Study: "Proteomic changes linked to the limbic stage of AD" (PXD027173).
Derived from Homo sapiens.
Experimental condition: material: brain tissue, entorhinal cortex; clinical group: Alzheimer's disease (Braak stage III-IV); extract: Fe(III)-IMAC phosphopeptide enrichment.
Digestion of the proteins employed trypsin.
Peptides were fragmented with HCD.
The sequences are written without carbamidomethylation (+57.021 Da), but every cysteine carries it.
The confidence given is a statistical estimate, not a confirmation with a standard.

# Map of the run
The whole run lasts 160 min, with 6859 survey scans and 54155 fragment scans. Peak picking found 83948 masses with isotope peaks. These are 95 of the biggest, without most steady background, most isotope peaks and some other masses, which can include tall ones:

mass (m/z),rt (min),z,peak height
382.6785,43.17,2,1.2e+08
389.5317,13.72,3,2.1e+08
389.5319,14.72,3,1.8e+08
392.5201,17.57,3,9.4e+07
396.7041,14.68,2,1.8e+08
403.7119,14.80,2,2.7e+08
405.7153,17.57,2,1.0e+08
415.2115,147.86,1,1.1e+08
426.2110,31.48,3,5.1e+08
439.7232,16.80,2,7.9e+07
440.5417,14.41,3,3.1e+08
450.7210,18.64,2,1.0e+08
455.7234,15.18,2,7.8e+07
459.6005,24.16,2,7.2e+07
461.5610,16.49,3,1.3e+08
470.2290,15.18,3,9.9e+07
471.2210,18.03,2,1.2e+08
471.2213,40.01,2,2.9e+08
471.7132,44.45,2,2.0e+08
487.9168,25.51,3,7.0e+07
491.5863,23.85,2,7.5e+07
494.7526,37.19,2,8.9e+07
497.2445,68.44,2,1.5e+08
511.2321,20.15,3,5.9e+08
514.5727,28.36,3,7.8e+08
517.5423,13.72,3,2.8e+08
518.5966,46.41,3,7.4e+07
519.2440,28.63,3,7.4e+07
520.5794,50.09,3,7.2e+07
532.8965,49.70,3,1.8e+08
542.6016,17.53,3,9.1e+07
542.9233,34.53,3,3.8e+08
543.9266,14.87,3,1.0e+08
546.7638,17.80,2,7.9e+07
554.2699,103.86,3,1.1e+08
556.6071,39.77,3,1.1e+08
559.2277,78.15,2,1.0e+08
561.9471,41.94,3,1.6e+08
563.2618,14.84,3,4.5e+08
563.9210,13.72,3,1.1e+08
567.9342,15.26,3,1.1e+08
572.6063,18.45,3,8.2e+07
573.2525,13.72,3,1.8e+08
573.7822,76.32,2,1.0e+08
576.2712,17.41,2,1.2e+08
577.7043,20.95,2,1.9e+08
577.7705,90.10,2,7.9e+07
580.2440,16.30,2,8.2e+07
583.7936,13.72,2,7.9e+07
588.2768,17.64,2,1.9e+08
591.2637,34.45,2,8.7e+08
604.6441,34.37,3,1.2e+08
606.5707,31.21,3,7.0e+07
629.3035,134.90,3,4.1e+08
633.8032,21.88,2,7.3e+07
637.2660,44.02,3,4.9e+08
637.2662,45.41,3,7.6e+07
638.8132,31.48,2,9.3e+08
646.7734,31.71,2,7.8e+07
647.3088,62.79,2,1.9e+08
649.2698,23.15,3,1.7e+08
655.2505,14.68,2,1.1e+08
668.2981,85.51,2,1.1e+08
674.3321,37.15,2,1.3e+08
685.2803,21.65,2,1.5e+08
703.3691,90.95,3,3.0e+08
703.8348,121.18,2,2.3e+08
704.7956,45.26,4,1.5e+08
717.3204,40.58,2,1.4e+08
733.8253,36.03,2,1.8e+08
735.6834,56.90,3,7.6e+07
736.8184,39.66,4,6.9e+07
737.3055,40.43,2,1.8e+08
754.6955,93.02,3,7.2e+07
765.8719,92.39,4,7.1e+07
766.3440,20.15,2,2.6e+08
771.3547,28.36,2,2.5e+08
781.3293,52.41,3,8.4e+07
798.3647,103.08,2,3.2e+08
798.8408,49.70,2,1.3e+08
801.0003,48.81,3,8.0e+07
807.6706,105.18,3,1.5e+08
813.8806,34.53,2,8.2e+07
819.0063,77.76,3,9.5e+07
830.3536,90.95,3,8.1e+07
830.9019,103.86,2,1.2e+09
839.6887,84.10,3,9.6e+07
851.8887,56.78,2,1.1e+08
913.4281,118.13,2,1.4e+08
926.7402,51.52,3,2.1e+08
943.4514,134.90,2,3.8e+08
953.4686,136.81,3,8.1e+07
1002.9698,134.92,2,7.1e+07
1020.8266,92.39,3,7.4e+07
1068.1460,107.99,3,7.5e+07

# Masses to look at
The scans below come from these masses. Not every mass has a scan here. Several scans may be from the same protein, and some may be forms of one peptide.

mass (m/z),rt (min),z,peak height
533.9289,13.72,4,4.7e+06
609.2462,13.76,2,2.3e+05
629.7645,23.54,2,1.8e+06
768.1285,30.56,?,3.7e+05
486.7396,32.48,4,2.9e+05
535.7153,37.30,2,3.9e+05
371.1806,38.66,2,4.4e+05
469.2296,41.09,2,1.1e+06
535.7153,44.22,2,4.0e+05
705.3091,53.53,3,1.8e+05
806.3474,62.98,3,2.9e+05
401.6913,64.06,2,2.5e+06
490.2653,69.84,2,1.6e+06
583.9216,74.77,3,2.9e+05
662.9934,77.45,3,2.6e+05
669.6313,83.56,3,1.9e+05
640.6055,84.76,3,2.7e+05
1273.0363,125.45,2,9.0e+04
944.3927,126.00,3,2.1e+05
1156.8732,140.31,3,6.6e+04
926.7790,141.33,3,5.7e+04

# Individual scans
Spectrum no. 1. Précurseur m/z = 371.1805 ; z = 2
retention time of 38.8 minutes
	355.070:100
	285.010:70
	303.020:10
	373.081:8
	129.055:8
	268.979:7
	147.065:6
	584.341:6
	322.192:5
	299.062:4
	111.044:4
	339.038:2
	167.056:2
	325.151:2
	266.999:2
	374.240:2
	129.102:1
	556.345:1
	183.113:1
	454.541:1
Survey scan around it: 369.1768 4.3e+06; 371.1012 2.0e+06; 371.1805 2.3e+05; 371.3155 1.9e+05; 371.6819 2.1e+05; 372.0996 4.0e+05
What each peak is: 129.102: y1-H2O, 322.192: p-H3PO4++, 556.345: y6-H3PO4
Proposed sequence: SS[+79.9663]GGLLK (0.35) / S[+79.9663]SGGLLK (0.25) / something else (0.40)

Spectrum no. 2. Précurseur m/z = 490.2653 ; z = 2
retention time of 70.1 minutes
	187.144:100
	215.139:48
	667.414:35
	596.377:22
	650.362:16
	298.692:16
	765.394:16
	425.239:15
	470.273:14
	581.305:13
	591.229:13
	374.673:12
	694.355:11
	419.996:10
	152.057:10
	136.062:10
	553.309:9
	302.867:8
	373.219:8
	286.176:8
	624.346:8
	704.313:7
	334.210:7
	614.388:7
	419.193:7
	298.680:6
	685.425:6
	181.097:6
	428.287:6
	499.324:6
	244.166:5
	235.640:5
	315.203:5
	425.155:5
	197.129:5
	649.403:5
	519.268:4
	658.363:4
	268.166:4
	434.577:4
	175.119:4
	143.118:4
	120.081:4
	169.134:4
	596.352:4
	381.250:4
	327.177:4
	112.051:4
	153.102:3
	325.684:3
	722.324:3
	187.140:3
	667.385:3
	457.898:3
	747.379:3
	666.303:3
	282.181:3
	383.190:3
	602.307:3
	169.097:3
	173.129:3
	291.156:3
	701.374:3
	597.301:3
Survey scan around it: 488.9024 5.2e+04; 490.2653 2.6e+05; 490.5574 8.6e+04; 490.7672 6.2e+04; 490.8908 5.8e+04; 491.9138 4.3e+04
What each peak is: 169.097: int(AP), 187.144: a2, 197.129: b2-H2O, 215.139: b2, 268.166: b3-H2O, 282.181: int(IAP), 286.176: b3, 298.692: y6-H3PO4++, 315.203: y3-H3PO4, 334.210: y7-H3PO4++, 381.250: int(PALV), 428.287: y4-H3PO4, 499.324: y5-H3PO4, 596.377: y6-H3PO4, 597.301: y5, 667.414: y7-H3PO4, 694.355: y6, 747.379: y7-H2O, 765.394: y7
Proposed sequence: TIAPALVS[+79.9663]K (0.99)

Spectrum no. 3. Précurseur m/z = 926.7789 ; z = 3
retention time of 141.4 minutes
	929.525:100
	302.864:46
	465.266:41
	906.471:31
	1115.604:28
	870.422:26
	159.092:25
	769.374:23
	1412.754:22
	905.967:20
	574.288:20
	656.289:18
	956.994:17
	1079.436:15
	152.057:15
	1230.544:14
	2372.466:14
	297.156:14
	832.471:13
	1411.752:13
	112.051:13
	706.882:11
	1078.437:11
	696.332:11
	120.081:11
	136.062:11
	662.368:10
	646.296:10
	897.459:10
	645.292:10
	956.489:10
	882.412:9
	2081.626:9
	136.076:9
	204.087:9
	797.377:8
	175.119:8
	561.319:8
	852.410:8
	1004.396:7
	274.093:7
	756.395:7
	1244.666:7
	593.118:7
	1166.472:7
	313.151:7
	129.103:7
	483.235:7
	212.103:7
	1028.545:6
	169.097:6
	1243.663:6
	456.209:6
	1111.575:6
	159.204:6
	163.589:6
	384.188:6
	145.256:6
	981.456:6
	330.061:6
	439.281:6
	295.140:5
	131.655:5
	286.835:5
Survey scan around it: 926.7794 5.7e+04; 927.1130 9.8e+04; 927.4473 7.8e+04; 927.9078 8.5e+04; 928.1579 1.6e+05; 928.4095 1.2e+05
What each peak is: 159.092: immonium W, 169.097: int(PA), 175.119: y1, 212.103: int(PN), 295.140: int(TPN-H2O), 297.156: int(PAQ), 313.151: int(TPN), 384.188: int(SPAQ), 456.209: b5-H3PO4, 465.266: y8++, 483.235: int(PAQW), 561.319: y4, 656.289: b7-H3PO4, 662.368: y5, 769.374: b8-H3PO4, 832.471: y7, 870.422: b9-H3PO4, 897.459: y16-NH3++, 905.967: y16++, 906.471: y16++ M+1, 929.525: y8, 956.489: y17++, 956.994: y17++ M+1, 1115.604: y9, 1243.663: y10, 1244.666: y10 M+1, 1411.752: y12, 1412.754: y12 M+1
Proposed sequence: T[+79.9663]GSLDEALTPNTSPAQWPGITCLIR (0.50) / TGS[+79.9663]LDEALTPNTSPAQWPGITCLIR (0.50)

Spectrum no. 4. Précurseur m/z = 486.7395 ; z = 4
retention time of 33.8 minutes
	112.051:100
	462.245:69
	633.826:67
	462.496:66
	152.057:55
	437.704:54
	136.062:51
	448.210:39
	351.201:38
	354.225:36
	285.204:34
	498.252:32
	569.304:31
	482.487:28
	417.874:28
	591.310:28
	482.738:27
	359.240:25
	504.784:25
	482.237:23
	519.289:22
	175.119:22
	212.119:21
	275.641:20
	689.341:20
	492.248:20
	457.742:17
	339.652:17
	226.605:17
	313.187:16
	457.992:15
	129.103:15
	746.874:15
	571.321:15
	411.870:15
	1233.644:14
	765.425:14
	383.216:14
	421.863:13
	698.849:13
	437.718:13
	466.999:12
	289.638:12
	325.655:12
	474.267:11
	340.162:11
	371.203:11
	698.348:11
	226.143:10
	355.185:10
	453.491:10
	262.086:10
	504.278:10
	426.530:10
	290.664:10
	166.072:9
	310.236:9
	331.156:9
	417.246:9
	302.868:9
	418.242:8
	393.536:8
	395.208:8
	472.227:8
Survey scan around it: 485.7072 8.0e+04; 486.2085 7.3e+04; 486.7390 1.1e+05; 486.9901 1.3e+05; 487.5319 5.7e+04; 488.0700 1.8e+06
What each peak is: 175.119: y1, 226.143: b4-H3PO4++, 226.605: b3++, 285.204: b2, 290.664: b5-H3PO4++, 339.652: b5++, 354.225: b3-H3PO4, 355.185: b6-H3PO4++, 359.240: y3, 383.216: y7++, 462.245: p-H3PO4++++, 462.496: p-H3PO4++++ M+1, 474.267: y4, 482.237: p-H2O++++, 482.487: p-NH3++++, 482.738: p-NH3++++ M+1, 498.252: y13+++, 504.784: y9++, 569.304: y10++, 571.321: y5, 633.826: y11++, 689.341: y12-H2O++, 698.348: y12++, 698.849: y12++ M+1, 746.874: y13++, 765.425: y7
Proposed sequence: RKS[+79.9663]PEEESRPPPDLAR (0.99)

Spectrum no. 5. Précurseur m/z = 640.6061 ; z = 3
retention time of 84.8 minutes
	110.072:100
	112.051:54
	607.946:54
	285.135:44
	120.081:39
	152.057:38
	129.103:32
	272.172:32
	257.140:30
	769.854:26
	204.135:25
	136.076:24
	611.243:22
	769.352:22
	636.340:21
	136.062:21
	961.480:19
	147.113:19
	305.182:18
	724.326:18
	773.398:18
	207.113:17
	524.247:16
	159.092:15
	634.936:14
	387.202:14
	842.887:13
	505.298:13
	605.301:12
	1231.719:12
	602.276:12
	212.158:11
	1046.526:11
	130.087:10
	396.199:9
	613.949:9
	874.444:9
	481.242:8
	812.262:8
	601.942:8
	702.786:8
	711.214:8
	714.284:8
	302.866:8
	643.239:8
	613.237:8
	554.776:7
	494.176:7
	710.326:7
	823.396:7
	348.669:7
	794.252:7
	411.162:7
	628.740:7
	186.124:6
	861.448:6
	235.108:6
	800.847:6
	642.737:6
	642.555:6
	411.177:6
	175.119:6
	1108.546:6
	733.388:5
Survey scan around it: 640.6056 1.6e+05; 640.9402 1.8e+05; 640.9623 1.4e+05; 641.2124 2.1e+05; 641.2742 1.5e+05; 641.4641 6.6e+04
What each peak is: 110.072: immonium H, 120.081: immonium F, 129.103: y1-H2O, 130.087: y1-NH3, 147.113: y1, 186.124: y2-H2O, 204.135: y2, 207.113: int(FS-CO), 235.108: int(FS), 257.140: a2, 285.135: b2, 305.182: y3, 387.202: y7++, 411.177: b4-H3PO4, 481.242: y9++, 505.298: y5, 554.776: y10++, 605.301: y11++, 607.946: p-H3PO4+++, 613.237: b6-H3PO4, 636.340: y6, 642.737: b11++, 643.239: b11++ M+1, 702.786: b13-H3PO4++, 711.214: b6, 714.284: b7-H3PO4, 769.352: y15-H3PO4++, 769.854: y15-H3PO4++ M+1, 773.398: y7, 794.252: b7-H2O, 812.262: b7, 842.887: y16-H3PO4++, 874.444: y8, 961.480: y9, 1108.546: y10
Proposed sequence: HFGS[+79.9663]SDTFSTHMSLTGK (0.65) / HFGSS[+79.9663]DTFSTHMSLTGK (0.30)

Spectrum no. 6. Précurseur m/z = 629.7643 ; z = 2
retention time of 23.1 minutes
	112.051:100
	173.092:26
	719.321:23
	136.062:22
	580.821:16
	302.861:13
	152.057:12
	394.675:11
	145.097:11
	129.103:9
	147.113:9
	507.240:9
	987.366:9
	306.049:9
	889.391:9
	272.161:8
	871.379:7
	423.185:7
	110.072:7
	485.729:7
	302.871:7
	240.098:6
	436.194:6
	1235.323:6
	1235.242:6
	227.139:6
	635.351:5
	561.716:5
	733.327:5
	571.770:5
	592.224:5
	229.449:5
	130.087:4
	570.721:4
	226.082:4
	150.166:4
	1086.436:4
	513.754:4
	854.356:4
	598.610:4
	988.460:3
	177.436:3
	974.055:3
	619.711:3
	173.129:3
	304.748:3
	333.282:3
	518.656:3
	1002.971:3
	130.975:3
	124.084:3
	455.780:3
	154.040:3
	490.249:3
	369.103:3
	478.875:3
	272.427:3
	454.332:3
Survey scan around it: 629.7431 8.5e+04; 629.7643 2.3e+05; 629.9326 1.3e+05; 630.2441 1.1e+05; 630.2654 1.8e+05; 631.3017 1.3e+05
What each peak is: 129.103: y1-H2O, 130.087: y1-NH3, 145.097: a2, 147.113: y1, 173.092: b2, 272.161: b3, 394.675: y8-H3PO4++, 507.240: y5, 570.721: y11-NH3++, 719.321: y7, 889.391: y9-H3PO4, 987.366: y9, 988.460: y10-H3PO4, 1086.436: y10
Proposed sequence: TAVTS[+79.9663]PDGSSEK (0.95)

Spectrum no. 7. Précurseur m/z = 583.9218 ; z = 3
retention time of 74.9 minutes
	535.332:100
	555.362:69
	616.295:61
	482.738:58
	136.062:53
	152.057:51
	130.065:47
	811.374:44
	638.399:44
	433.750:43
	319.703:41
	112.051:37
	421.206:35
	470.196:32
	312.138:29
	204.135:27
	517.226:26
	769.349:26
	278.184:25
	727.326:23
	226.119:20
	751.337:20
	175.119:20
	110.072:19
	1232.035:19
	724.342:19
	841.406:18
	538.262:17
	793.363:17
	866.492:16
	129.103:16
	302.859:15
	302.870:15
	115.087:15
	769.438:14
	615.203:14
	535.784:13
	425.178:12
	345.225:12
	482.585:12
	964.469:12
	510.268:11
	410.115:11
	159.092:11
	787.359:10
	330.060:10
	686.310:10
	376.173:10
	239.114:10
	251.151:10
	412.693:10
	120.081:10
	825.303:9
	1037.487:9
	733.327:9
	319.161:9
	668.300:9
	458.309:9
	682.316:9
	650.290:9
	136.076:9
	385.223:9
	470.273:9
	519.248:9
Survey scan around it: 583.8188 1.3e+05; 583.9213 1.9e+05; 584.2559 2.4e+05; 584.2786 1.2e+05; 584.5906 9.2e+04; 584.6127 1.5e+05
What each peak is: 110.072: immonium H, 129.103: y1-H2O, 159.092: immonium W, 204.135: y2, 319.161: y3, 421.206: y8-H3PO4++, 425.178: b4, 470.196: y8++, 510.268: a5, 517.226: y5-H3PO4, 538.262: b5, 615.203: y5, 616.295: y6-H3PO4, 724.342: b6, 793.363: b7-H2O, 811.374: b7, 825.303: y7-NH3, 841.406: y8-H3PO4
Proposed sequence: GETHLWSPQVS[+79.9663]EDGK (0.99)

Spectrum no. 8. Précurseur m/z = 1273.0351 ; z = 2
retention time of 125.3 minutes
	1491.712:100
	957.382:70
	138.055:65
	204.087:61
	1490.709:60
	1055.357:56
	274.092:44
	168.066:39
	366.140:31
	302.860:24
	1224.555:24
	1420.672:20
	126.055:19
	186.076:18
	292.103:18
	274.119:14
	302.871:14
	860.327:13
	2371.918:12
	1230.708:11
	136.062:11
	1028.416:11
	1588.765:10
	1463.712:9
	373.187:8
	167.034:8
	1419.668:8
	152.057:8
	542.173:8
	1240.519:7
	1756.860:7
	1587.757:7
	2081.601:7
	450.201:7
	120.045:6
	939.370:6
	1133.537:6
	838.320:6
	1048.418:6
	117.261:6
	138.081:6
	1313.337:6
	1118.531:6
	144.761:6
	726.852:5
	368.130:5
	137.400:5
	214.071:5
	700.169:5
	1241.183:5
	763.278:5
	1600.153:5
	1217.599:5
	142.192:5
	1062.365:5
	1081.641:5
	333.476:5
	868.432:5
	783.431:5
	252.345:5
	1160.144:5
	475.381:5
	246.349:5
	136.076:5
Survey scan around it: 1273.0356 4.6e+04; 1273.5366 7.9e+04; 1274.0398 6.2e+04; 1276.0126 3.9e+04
What each peak is: 136.076: immonium Y, 274.119: b2, 373.187: b3, 450.201: int(YSAQ), 763.278: y8-H3PO4, 860.327: y9-H3PO4, 957.382: y10-H3PO4, 1028.416: y11-H3PO4, 1055.357: y10, 1133.537: b9, 1419.668: b12, 1490.709: b13, 1491.712: b13 M+1, 1587.757: b14, 1588.765: b14 M+1
Proposed sequence: SWVYSPLHYSAQAPPAS[+79.9663]DGESDT (0.45) / SWVYSPLHYSAQAPPASDGES[+79.9663]DT (0.40)

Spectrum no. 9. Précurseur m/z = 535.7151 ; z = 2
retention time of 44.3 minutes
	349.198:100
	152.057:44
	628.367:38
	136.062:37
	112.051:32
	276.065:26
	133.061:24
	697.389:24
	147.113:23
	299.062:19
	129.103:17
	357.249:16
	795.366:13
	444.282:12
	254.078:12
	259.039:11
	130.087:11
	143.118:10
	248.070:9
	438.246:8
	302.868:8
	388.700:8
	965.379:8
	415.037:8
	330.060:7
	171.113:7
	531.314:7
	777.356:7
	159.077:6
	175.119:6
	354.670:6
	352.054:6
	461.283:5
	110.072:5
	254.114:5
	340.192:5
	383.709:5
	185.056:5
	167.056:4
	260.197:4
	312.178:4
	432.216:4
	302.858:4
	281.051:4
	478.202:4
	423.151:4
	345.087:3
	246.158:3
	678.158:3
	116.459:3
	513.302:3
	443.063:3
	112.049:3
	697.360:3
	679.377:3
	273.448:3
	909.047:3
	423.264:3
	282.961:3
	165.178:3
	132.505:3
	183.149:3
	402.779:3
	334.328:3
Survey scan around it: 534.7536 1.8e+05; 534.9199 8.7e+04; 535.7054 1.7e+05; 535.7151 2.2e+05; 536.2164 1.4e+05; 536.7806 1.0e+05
What each peak is: 129.103: y1-H2O, 130.087: y1-NH3, 147.113: y1, 248.070: a2, 260.197: y2, 276.065: b2, 345.087: b3-H3PO4, 349.198: y7-H3PO4++, 357.249: y3, 443.063: b3, 444.282: y4, 478.202: y8++, 513.302: y5-H2O, 531.314: y5, 628.367: y6, 697.389: y7-H3PO4, 777.356: y7-H2O, 795.366: y7
Proposed sequence: DCS[+79.9663]PSSPLK (0.99)

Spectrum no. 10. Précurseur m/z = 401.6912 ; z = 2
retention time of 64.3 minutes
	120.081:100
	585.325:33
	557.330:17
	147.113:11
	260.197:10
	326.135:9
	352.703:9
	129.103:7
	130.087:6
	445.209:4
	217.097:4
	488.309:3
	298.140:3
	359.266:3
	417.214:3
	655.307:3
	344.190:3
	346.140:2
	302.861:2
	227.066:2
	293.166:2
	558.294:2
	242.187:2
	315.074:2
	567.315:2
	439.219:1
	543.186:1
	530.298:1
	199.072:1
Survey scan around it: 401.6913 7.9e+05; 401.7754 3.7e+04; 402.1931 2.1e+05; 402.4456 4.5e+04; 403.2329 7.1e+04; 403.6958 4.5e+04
What each peak is: none made
Proposed sequence: none found

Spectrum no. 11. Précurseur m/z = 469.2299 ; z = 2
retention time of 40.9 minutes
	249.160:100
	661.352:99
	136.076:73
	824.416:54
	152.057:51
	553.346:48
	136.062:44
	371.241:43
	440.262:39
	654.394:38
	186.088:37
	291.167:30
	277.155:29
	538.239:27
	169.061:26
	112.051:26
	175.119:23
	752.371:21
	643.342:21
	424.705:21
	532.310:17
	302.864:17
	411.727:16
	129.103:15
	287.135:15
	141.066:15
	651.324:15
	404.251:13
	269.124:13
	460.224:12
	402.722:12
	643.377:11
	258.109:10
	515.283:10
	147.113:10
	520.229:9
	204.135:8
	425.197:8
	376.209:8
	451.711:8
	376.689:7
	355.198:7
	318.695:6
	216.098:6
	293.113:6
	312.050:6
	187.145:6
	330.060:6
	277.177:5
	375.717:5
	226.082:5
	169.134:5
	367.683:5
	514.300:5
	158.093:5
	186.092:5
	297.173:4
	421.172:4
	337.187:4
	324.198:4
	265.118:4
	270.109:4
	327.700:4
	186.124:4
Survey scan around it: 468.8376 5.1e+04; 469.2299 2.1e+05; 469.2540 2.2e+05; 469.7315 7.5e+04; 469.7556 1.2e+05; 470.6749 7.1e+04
What each peak is: 158.093: a2, 169.061: b2-NH3, 175.119: y1, 186.088: b2, 269.124: b3-H2O, 270.109: b3-NH3, 277.177: y5-H3PO4++, 287.135: b3, 327.700: y6-H3PO4++, 367.683: y6-H2O++, 371.241: y3, 376.689: y6++, 424.705: y7-H2O++, 425.197: y7-NH3++, 440.262: y4-H3PO4, 460.224: p-H2O++, 520.229: y4-H2O, 538.239: y4, 553.346: y5-H3PO4, 651.324: y5, 654.394: y6-H3PO4, 752.371: y6
Proposed sequence: ANTLS[+79.9663]PVR (0.99)
Looks chimeric with: LYEQLSGK [z=2] - 147.113: y1, 204.135: y2, 277.155: b2, 291.167: y3, 404.251: y4, 532.310: y5, 661.352: y6, 824.416: y7

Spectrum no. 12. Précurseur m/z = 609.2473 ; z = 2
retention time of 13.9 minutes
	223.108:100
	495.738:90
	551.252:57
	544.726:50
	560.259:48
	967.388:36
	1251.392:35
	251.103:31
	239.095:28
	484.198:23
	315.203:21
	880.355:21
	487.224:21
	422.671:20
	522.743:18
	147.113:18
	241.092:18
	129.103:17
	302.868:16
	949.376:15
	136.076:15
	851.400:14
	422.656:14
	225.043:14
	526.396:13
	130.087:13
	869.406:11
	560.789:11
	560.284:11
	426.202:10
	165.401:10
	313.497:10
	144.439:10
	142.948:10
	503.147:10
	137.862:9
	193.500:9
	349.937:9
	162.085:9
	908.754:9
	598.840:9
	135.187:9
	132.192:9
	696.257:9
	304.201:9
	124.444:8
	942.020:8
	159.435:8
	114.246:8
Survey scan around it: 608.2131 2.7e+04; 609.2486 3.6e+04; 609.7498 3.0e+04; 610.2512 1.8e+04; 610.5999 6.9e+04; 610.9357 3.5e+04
What each peak is: 129.103: y1-H2O, 130.087: y1-NH3, 136.076: immonium Y, 147.113: y1, 223.108: a2, 251.103: b2, 315.203: y3, 484.198: y9++, 560.259: p-H3PO4++, 869.406: y9-H3PO4, 880.355: y8, 949.376: y9-H2O, 967.388: y9
Proposed sequence: SYSSSHSS[+79.9663]PAK (0.45) / SYSSSHS[+79.9663]SPAK (0.25) / SYSSS[+79.9663]HSSPAK (0.15) / something else (0.15)

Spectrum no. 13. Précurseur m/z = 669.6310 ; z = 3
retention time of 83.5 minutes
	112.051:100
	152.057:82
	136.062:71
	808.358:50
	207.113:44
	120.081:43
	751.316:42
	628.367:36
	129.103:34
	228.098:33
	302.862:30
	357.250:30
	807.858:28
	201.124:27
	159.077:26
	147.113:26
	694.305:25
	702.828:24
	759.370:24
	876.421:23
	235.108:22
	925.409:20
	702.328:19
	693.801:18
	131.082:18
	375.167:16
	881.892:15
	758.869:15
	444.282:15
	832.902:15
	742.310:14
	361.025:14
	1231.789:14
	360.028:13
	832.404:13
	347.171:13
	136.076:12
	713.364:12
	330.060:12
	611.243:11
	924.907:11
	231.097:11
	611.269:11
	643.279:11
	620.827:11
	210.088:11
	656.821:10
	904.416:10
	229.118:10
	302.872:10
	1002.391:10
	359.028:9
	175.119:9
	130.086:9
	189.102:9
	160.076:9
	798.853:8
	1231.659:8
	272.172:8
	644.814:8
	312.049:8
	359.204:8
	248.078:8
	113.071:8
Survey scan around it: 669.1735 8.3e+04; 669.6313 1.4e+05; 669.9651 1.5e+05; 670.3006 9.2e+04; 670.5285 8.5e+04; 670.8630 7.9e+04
Against scan 9, the neutral mass is about 936.46 Da heavier. Recurring here: that scan's y1, y3, y4 and y6.
What each peak is: 120.081: immonium F, 129.103: y1-H2O, 130.086: y1-NH3, 131.082: a2, 147.113: y1, 159.077: b2, 228.098: b3-H2O, 357.250: y3, 375.167: b4-H2O, 444.282: y4, 628.367: y6, 643.279: y11++, 644.814: y12-H3PO4++, 693.801: y12++, 694.305: y12++ M+1, 702.328: y13-H3PO4++, 702.828: y13-H3PO4++ M+1, 742.310: y13-H2O++, 751.316: y13++, 758.869: y14-H3PO4++, 759.370: y14-H3PO4++ M+1, 798.853: y14-H2O++, 807.858: y14++, 808.358: y14++ M+1, 832.404: y15-H3PO4++, 832.902: y15-H3PO4++ M+1, 924.907: y16++, 925.409: y16++ M+1
Proposed sequence: ASSFLDTSKDCS[+79.9663]PSSPLK (0.85) / ASSFLDTS[+79.9663]KDCSPSSPLK (0.10)

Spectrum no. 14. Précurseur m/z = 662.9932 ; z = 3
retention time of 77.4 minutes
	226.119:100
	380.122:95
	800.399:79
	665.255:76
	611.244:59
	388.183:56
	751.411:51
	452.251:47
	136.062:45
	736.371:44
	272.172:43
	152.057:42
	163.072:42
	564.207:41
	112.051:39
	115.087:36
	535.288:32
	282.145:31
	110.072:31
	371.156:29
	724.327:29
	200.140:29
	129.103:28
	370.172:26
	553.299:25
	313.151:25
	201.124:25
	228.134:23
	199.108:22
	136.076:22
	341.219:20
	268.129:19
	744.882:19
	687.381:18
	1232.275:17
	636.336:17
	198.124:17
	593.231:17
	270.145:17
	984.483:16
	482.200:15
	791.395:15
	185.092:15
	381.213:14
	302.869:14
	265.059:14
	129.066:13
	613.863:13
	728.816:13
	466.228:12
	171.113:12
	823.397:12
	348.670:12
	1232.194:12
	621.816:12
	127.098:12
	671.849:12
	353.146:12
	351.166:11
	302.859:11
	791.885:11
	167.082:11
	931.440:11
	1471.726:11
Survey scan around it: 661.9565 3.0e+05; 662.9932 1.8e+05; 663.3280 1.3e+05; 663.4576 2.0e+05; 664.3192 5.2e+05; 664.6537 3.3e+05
What each peak is: none made
Proposed sequence: unassigned

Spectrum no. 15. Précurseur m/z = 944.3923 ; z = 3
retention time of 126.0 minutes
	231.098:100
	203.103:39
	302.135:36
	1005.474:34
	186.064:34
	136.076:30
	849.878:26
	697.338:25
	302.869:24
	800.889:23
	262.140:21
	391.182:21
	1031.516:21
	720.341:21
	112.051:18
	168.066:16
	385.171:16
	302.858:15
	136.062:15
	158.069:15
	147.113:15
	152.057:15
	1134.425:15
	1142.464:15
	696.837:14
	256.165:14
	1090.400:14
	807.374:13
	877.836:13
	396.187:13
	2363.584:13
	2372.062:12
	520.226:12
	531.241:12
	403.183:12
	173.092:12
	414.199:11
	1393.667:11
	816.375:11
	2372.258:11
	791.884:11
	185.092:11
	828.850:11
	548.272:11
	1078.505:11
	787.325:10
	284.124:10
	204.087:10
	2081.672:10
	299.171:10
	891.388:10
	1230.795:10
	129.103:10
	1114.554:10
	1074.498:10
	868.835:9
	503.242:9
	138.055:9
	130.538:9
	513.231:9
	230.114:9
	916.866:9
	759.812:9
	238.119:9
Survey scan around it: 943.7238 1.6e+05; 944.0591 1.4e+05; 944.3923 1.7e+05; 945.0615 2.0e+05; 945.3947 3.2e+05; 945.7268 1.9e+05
What each peak is: none made
Proposed sequence: not identified

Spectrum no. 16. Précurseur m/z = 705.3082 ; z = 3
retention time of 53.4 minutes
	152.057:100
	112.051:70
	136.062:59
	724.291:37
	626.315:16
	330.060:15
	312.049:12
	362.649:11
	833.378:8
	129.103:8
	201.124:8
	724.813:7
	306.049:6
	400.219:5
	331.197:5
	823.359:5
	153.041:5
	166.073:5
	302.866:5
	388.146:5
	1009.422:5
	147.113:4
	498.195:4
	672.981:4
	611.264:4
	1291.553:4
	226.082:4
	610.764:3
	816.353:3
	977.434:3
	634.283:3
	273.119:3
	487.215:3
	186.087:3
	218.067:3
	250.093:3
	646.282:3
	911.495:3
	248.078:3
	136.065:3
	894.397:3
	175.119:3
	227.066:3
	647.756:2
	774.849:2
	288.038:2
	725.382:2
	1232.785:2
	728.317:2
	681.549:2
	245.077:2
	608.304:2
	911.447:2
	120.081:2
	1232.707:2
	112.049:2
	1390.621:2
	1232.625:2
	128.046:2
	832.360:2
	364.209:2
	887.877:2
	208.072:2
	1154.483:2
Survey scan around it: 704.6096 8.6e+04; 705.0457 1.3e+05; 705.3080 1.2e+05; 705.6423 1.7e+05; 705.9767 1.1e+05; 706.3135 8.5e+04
What each peak is: 120.081: immonium F, 129.103: y1-H2O, 147.113: y1, 273.119: int(QSG), 331.197: y3, 362.649: y6++, 388.146: int(SGQD), 400.219: y4-H3PO4, 487.215: b4, 498.195: y4, 610.764: b11++, 611.264: b11++ M+1, 626.315: y6-H3PO4, 634.283: b5, 646.282: b12++, 724.291: y6, 725.382: y7-H3PO4, 816.353: b7-NH3, 823.359: y7, 833.378: b7, 894.397: y8, 911.447: y9-H3PO4, 977.434: b9, 1009.422: y9, 1291.553: b12, 1390.621: b13
Proposed sequence: KENDFAQSGQDAVPES[+79.9663]PSK (0.98)

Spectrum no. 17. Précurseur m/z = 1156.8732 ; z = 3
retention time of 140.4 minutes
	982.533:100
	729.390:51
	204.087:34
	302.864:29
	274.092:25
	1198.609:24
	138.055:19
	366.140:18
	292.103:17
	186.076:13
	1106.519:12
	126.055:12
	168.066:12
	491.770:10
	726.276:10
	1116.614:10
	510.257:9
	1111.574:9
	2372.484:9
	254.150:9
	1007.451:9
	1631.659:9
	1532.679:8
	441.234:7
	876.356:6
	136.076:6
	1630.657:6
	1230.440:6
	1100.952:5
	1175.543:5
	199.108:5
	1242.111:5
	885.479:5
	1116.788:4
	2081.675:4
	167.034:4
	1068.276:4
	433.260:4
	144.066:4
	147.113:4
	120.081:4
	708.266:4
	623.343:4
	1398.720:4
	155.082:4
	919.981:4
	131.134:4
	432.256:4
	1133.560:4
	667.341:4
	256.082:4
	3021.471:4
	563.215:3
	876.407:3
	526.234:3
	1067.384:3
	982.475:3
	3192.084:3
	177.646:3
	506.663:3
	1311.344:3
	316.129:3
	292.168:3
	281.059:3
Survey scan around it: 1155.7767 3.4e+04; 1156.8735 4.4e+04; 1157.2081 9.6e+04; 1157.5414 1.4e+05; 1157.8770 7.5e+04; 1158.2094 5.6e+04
What each peak is: 136.076: immonium Y, 155.082: int(PG), 199.108: int(PT), 254.150: int(PGV), 432.256: y4, 441.234: int(PTLE), 491.770: y10++, 708.266: b7-H2O, 726.276: b7, 729.390: y7, 876.356: b9-H2O, 885.479: y9, 919.981: y18++, 982.533: y10, 1007.451: b10, 1106.519: b11, 1111.574: y11, 1175.543: b12-H3PO4, 1198.609: y12, 1398.720: y14, 1532.679: b15-H3PO4, 1630.657: b15, 1631.659: b15 M+1
Proposed sequence: YSAGTMDPALVS[+79.9663]PEMPTLESLSEPGVPAEGLSR (0.90)

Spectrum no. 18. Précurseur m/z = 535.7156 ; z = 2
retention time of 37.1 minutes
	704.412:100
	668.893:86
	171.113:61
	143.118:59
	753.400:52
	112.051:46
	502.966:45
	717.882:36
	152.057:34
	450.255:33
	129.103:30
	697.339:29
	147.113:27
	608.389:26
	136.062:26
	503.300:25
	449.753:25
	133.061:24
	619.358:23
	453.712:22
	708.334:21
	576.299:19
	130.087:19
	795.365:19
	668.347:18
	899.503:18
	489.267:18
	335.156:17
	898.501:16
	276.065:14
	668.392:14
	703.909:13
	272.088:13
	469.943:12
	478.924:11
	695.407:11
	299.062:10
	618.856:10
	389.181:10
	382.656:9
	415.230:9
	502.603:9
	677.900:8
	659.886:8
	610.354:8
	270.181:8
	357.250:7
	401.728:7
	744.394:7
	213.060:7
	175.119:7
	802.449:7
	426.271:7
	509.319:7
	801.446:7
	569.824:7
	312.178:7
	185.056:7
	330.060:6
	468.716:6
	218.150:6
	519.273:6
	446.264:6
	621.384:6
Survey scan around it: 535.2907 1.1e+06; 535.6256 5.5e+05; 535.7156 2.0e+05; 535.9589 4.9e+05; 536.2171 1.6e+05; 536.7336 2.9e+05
The same precursor as scan 9, but 7 min earlier. A modification may sit on another residue here, which would move the fragments between the two sites. Recurring here: that scan's b2, y1, y3 and y7.
What each peak is: 129.103: y1-H2O, 130.087: y1-NH3, 147.113: y1, 276.065: b2, 357.250: y3, 389.181: y7-H2O++, 426.271: y4-H3PO4, 610.354: y6-H3PO4, 708.334: y6, 795.365: y7
Proposed sequence: DCSPSS[+79.9663]PLK (0.75) / DCSPS[+79.9663]SPLK (0.10)

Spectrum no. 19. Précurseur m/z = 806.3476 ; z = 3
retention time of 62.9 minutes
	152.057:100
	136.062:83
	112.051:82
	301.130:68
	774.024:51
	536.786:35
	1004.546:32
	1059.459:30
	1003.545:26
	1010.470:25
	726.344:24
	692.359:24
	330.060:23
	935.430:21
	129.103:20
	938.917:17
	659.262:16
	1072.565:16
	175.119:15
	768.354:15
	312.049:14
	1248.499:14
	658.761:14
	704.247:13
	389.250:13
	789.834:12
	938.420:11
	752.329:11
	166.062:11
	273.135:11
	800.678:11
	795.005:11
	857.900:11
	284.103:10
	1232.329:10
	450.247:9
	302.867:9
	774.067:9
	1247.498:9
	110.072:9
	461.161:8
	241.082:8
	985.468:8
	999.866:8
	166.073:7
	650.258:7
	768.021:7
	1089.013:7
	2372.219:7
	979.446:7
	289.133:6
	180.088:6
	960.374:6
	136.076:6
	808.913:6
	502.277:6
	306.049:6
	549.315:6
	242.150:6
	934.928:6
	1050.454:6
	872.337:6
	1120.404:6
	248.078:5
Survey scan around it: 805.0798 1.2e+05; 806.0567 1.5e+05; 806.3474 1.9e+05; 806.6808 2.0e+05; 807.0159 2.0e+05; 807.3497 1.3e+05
What each peak is: 110.072: immonium H, 136.076: immonium Y, 175.119: y1, 273.135: a2, 301.130: b2, 389.250: y3, 461.161: b3, 502.277: y9++, 536.786: y10-H3PO4++, 658.761: b11-H3PO4++, 659.262: b11-H3PO4++ M+1, 692.359: y6, 704.247: b5, 800.678: p-NH3+++, 872.337: b7, 1003.545: y9, 1004.546: y9 M+1, 1050.454: y18-NH3++, 1072.565: y10-H3PO4, 1247.498: b10
Proposed sequence: YHCENPASCKS[+79.9663]PTLSTDTLR (0.90)

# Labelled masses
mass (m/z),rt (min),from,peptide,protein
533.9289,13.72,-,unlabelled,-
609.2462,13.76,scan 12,SYSSSHSS[+79.9663]PAK (site uncertain),PEAK1
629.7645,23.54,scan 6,TAVTS[+79.9663]PDGSSEK,DMXL1
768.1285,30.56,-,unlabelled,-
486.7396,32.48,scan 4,RKS[+79.9663]PEEESRPPPDLAR,RPAP1
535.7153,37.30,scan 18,DCSPSS[+79.9663]PLK (site uncertain),DMXL1
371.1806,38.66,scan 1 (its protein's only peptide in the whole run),SS[+79.9663]GGLLK (only a guess),"KCNK17, if the peptide is right (rests on one peptide)"
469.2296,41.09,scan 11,ANTLS[+79.9663]PVR,PEAK1
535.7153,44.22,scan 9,DCS[+79.9663]PSSPLK,DMXL1
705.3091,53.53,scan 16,KENDFAQSGQDAVPES[+79.9663]PSK,NUAK1
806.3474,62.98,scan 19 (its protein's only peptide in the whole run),YHCENPASCKS[+79.9663]PTLSTDTLR,IQSEC3 (rests on one peptide)
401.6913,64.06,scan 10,unlabelled,-
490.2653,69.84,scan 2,TIAPALVS[+79.9663]K,ENO1
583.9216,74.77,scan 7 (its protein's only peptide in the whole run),GETHLWSPQVS[+79.9663]EDGK,PDLIM3 (rests on one peptide)
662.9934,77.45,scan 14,unlabelled,-
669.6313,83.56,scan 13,ASSFLDTSKDCS[+79.9663]PSSPLK (site uncertain),DMXL1
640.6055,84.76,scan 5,HFGS[+79.9663]SDTFSTHMSLTGK (site uncertain),DMXL1
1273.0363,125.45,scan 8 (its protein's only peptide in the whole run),SWVYSPLHYSAQAPPAS[+79.9663]DGESDT (site uncertain),PIP5K1C (rests on one peptide)
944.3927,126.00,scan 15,unlabelled,-
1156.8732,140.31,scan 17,YSAGTMDPALVS[+79.9663]PEMPTLESLSEPGVPAEGLSR,NUAK1
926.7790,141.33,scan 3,T[+79.9663]GSLDEALTPNTSPAQWPGITCLIR (site uncertain),DMXL1

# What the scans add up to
- Scans 3, 5, 6, 9, 13 and 18: 5 peptides of DmX-like protein 1 (DMXL1, Q9Y485). These scans cover residues 204-215, 1827-1843, 1894-1911 and 2278-2302 of its 3027 residues.
- Scans 11 and 12: 2 peptides of Inactive tyrosine-protein kinase PEAK1 (PEAK1, Q9H792). These scans cover residues 277-284 and 723-733 of its 1746 residues.
- Scans 16 and 17: 2 peptides of NUAK family SNF1-like kinase 1 (NUAK1, O60285). These scans cover residues 373-391 and 531-563 of its 661 residues.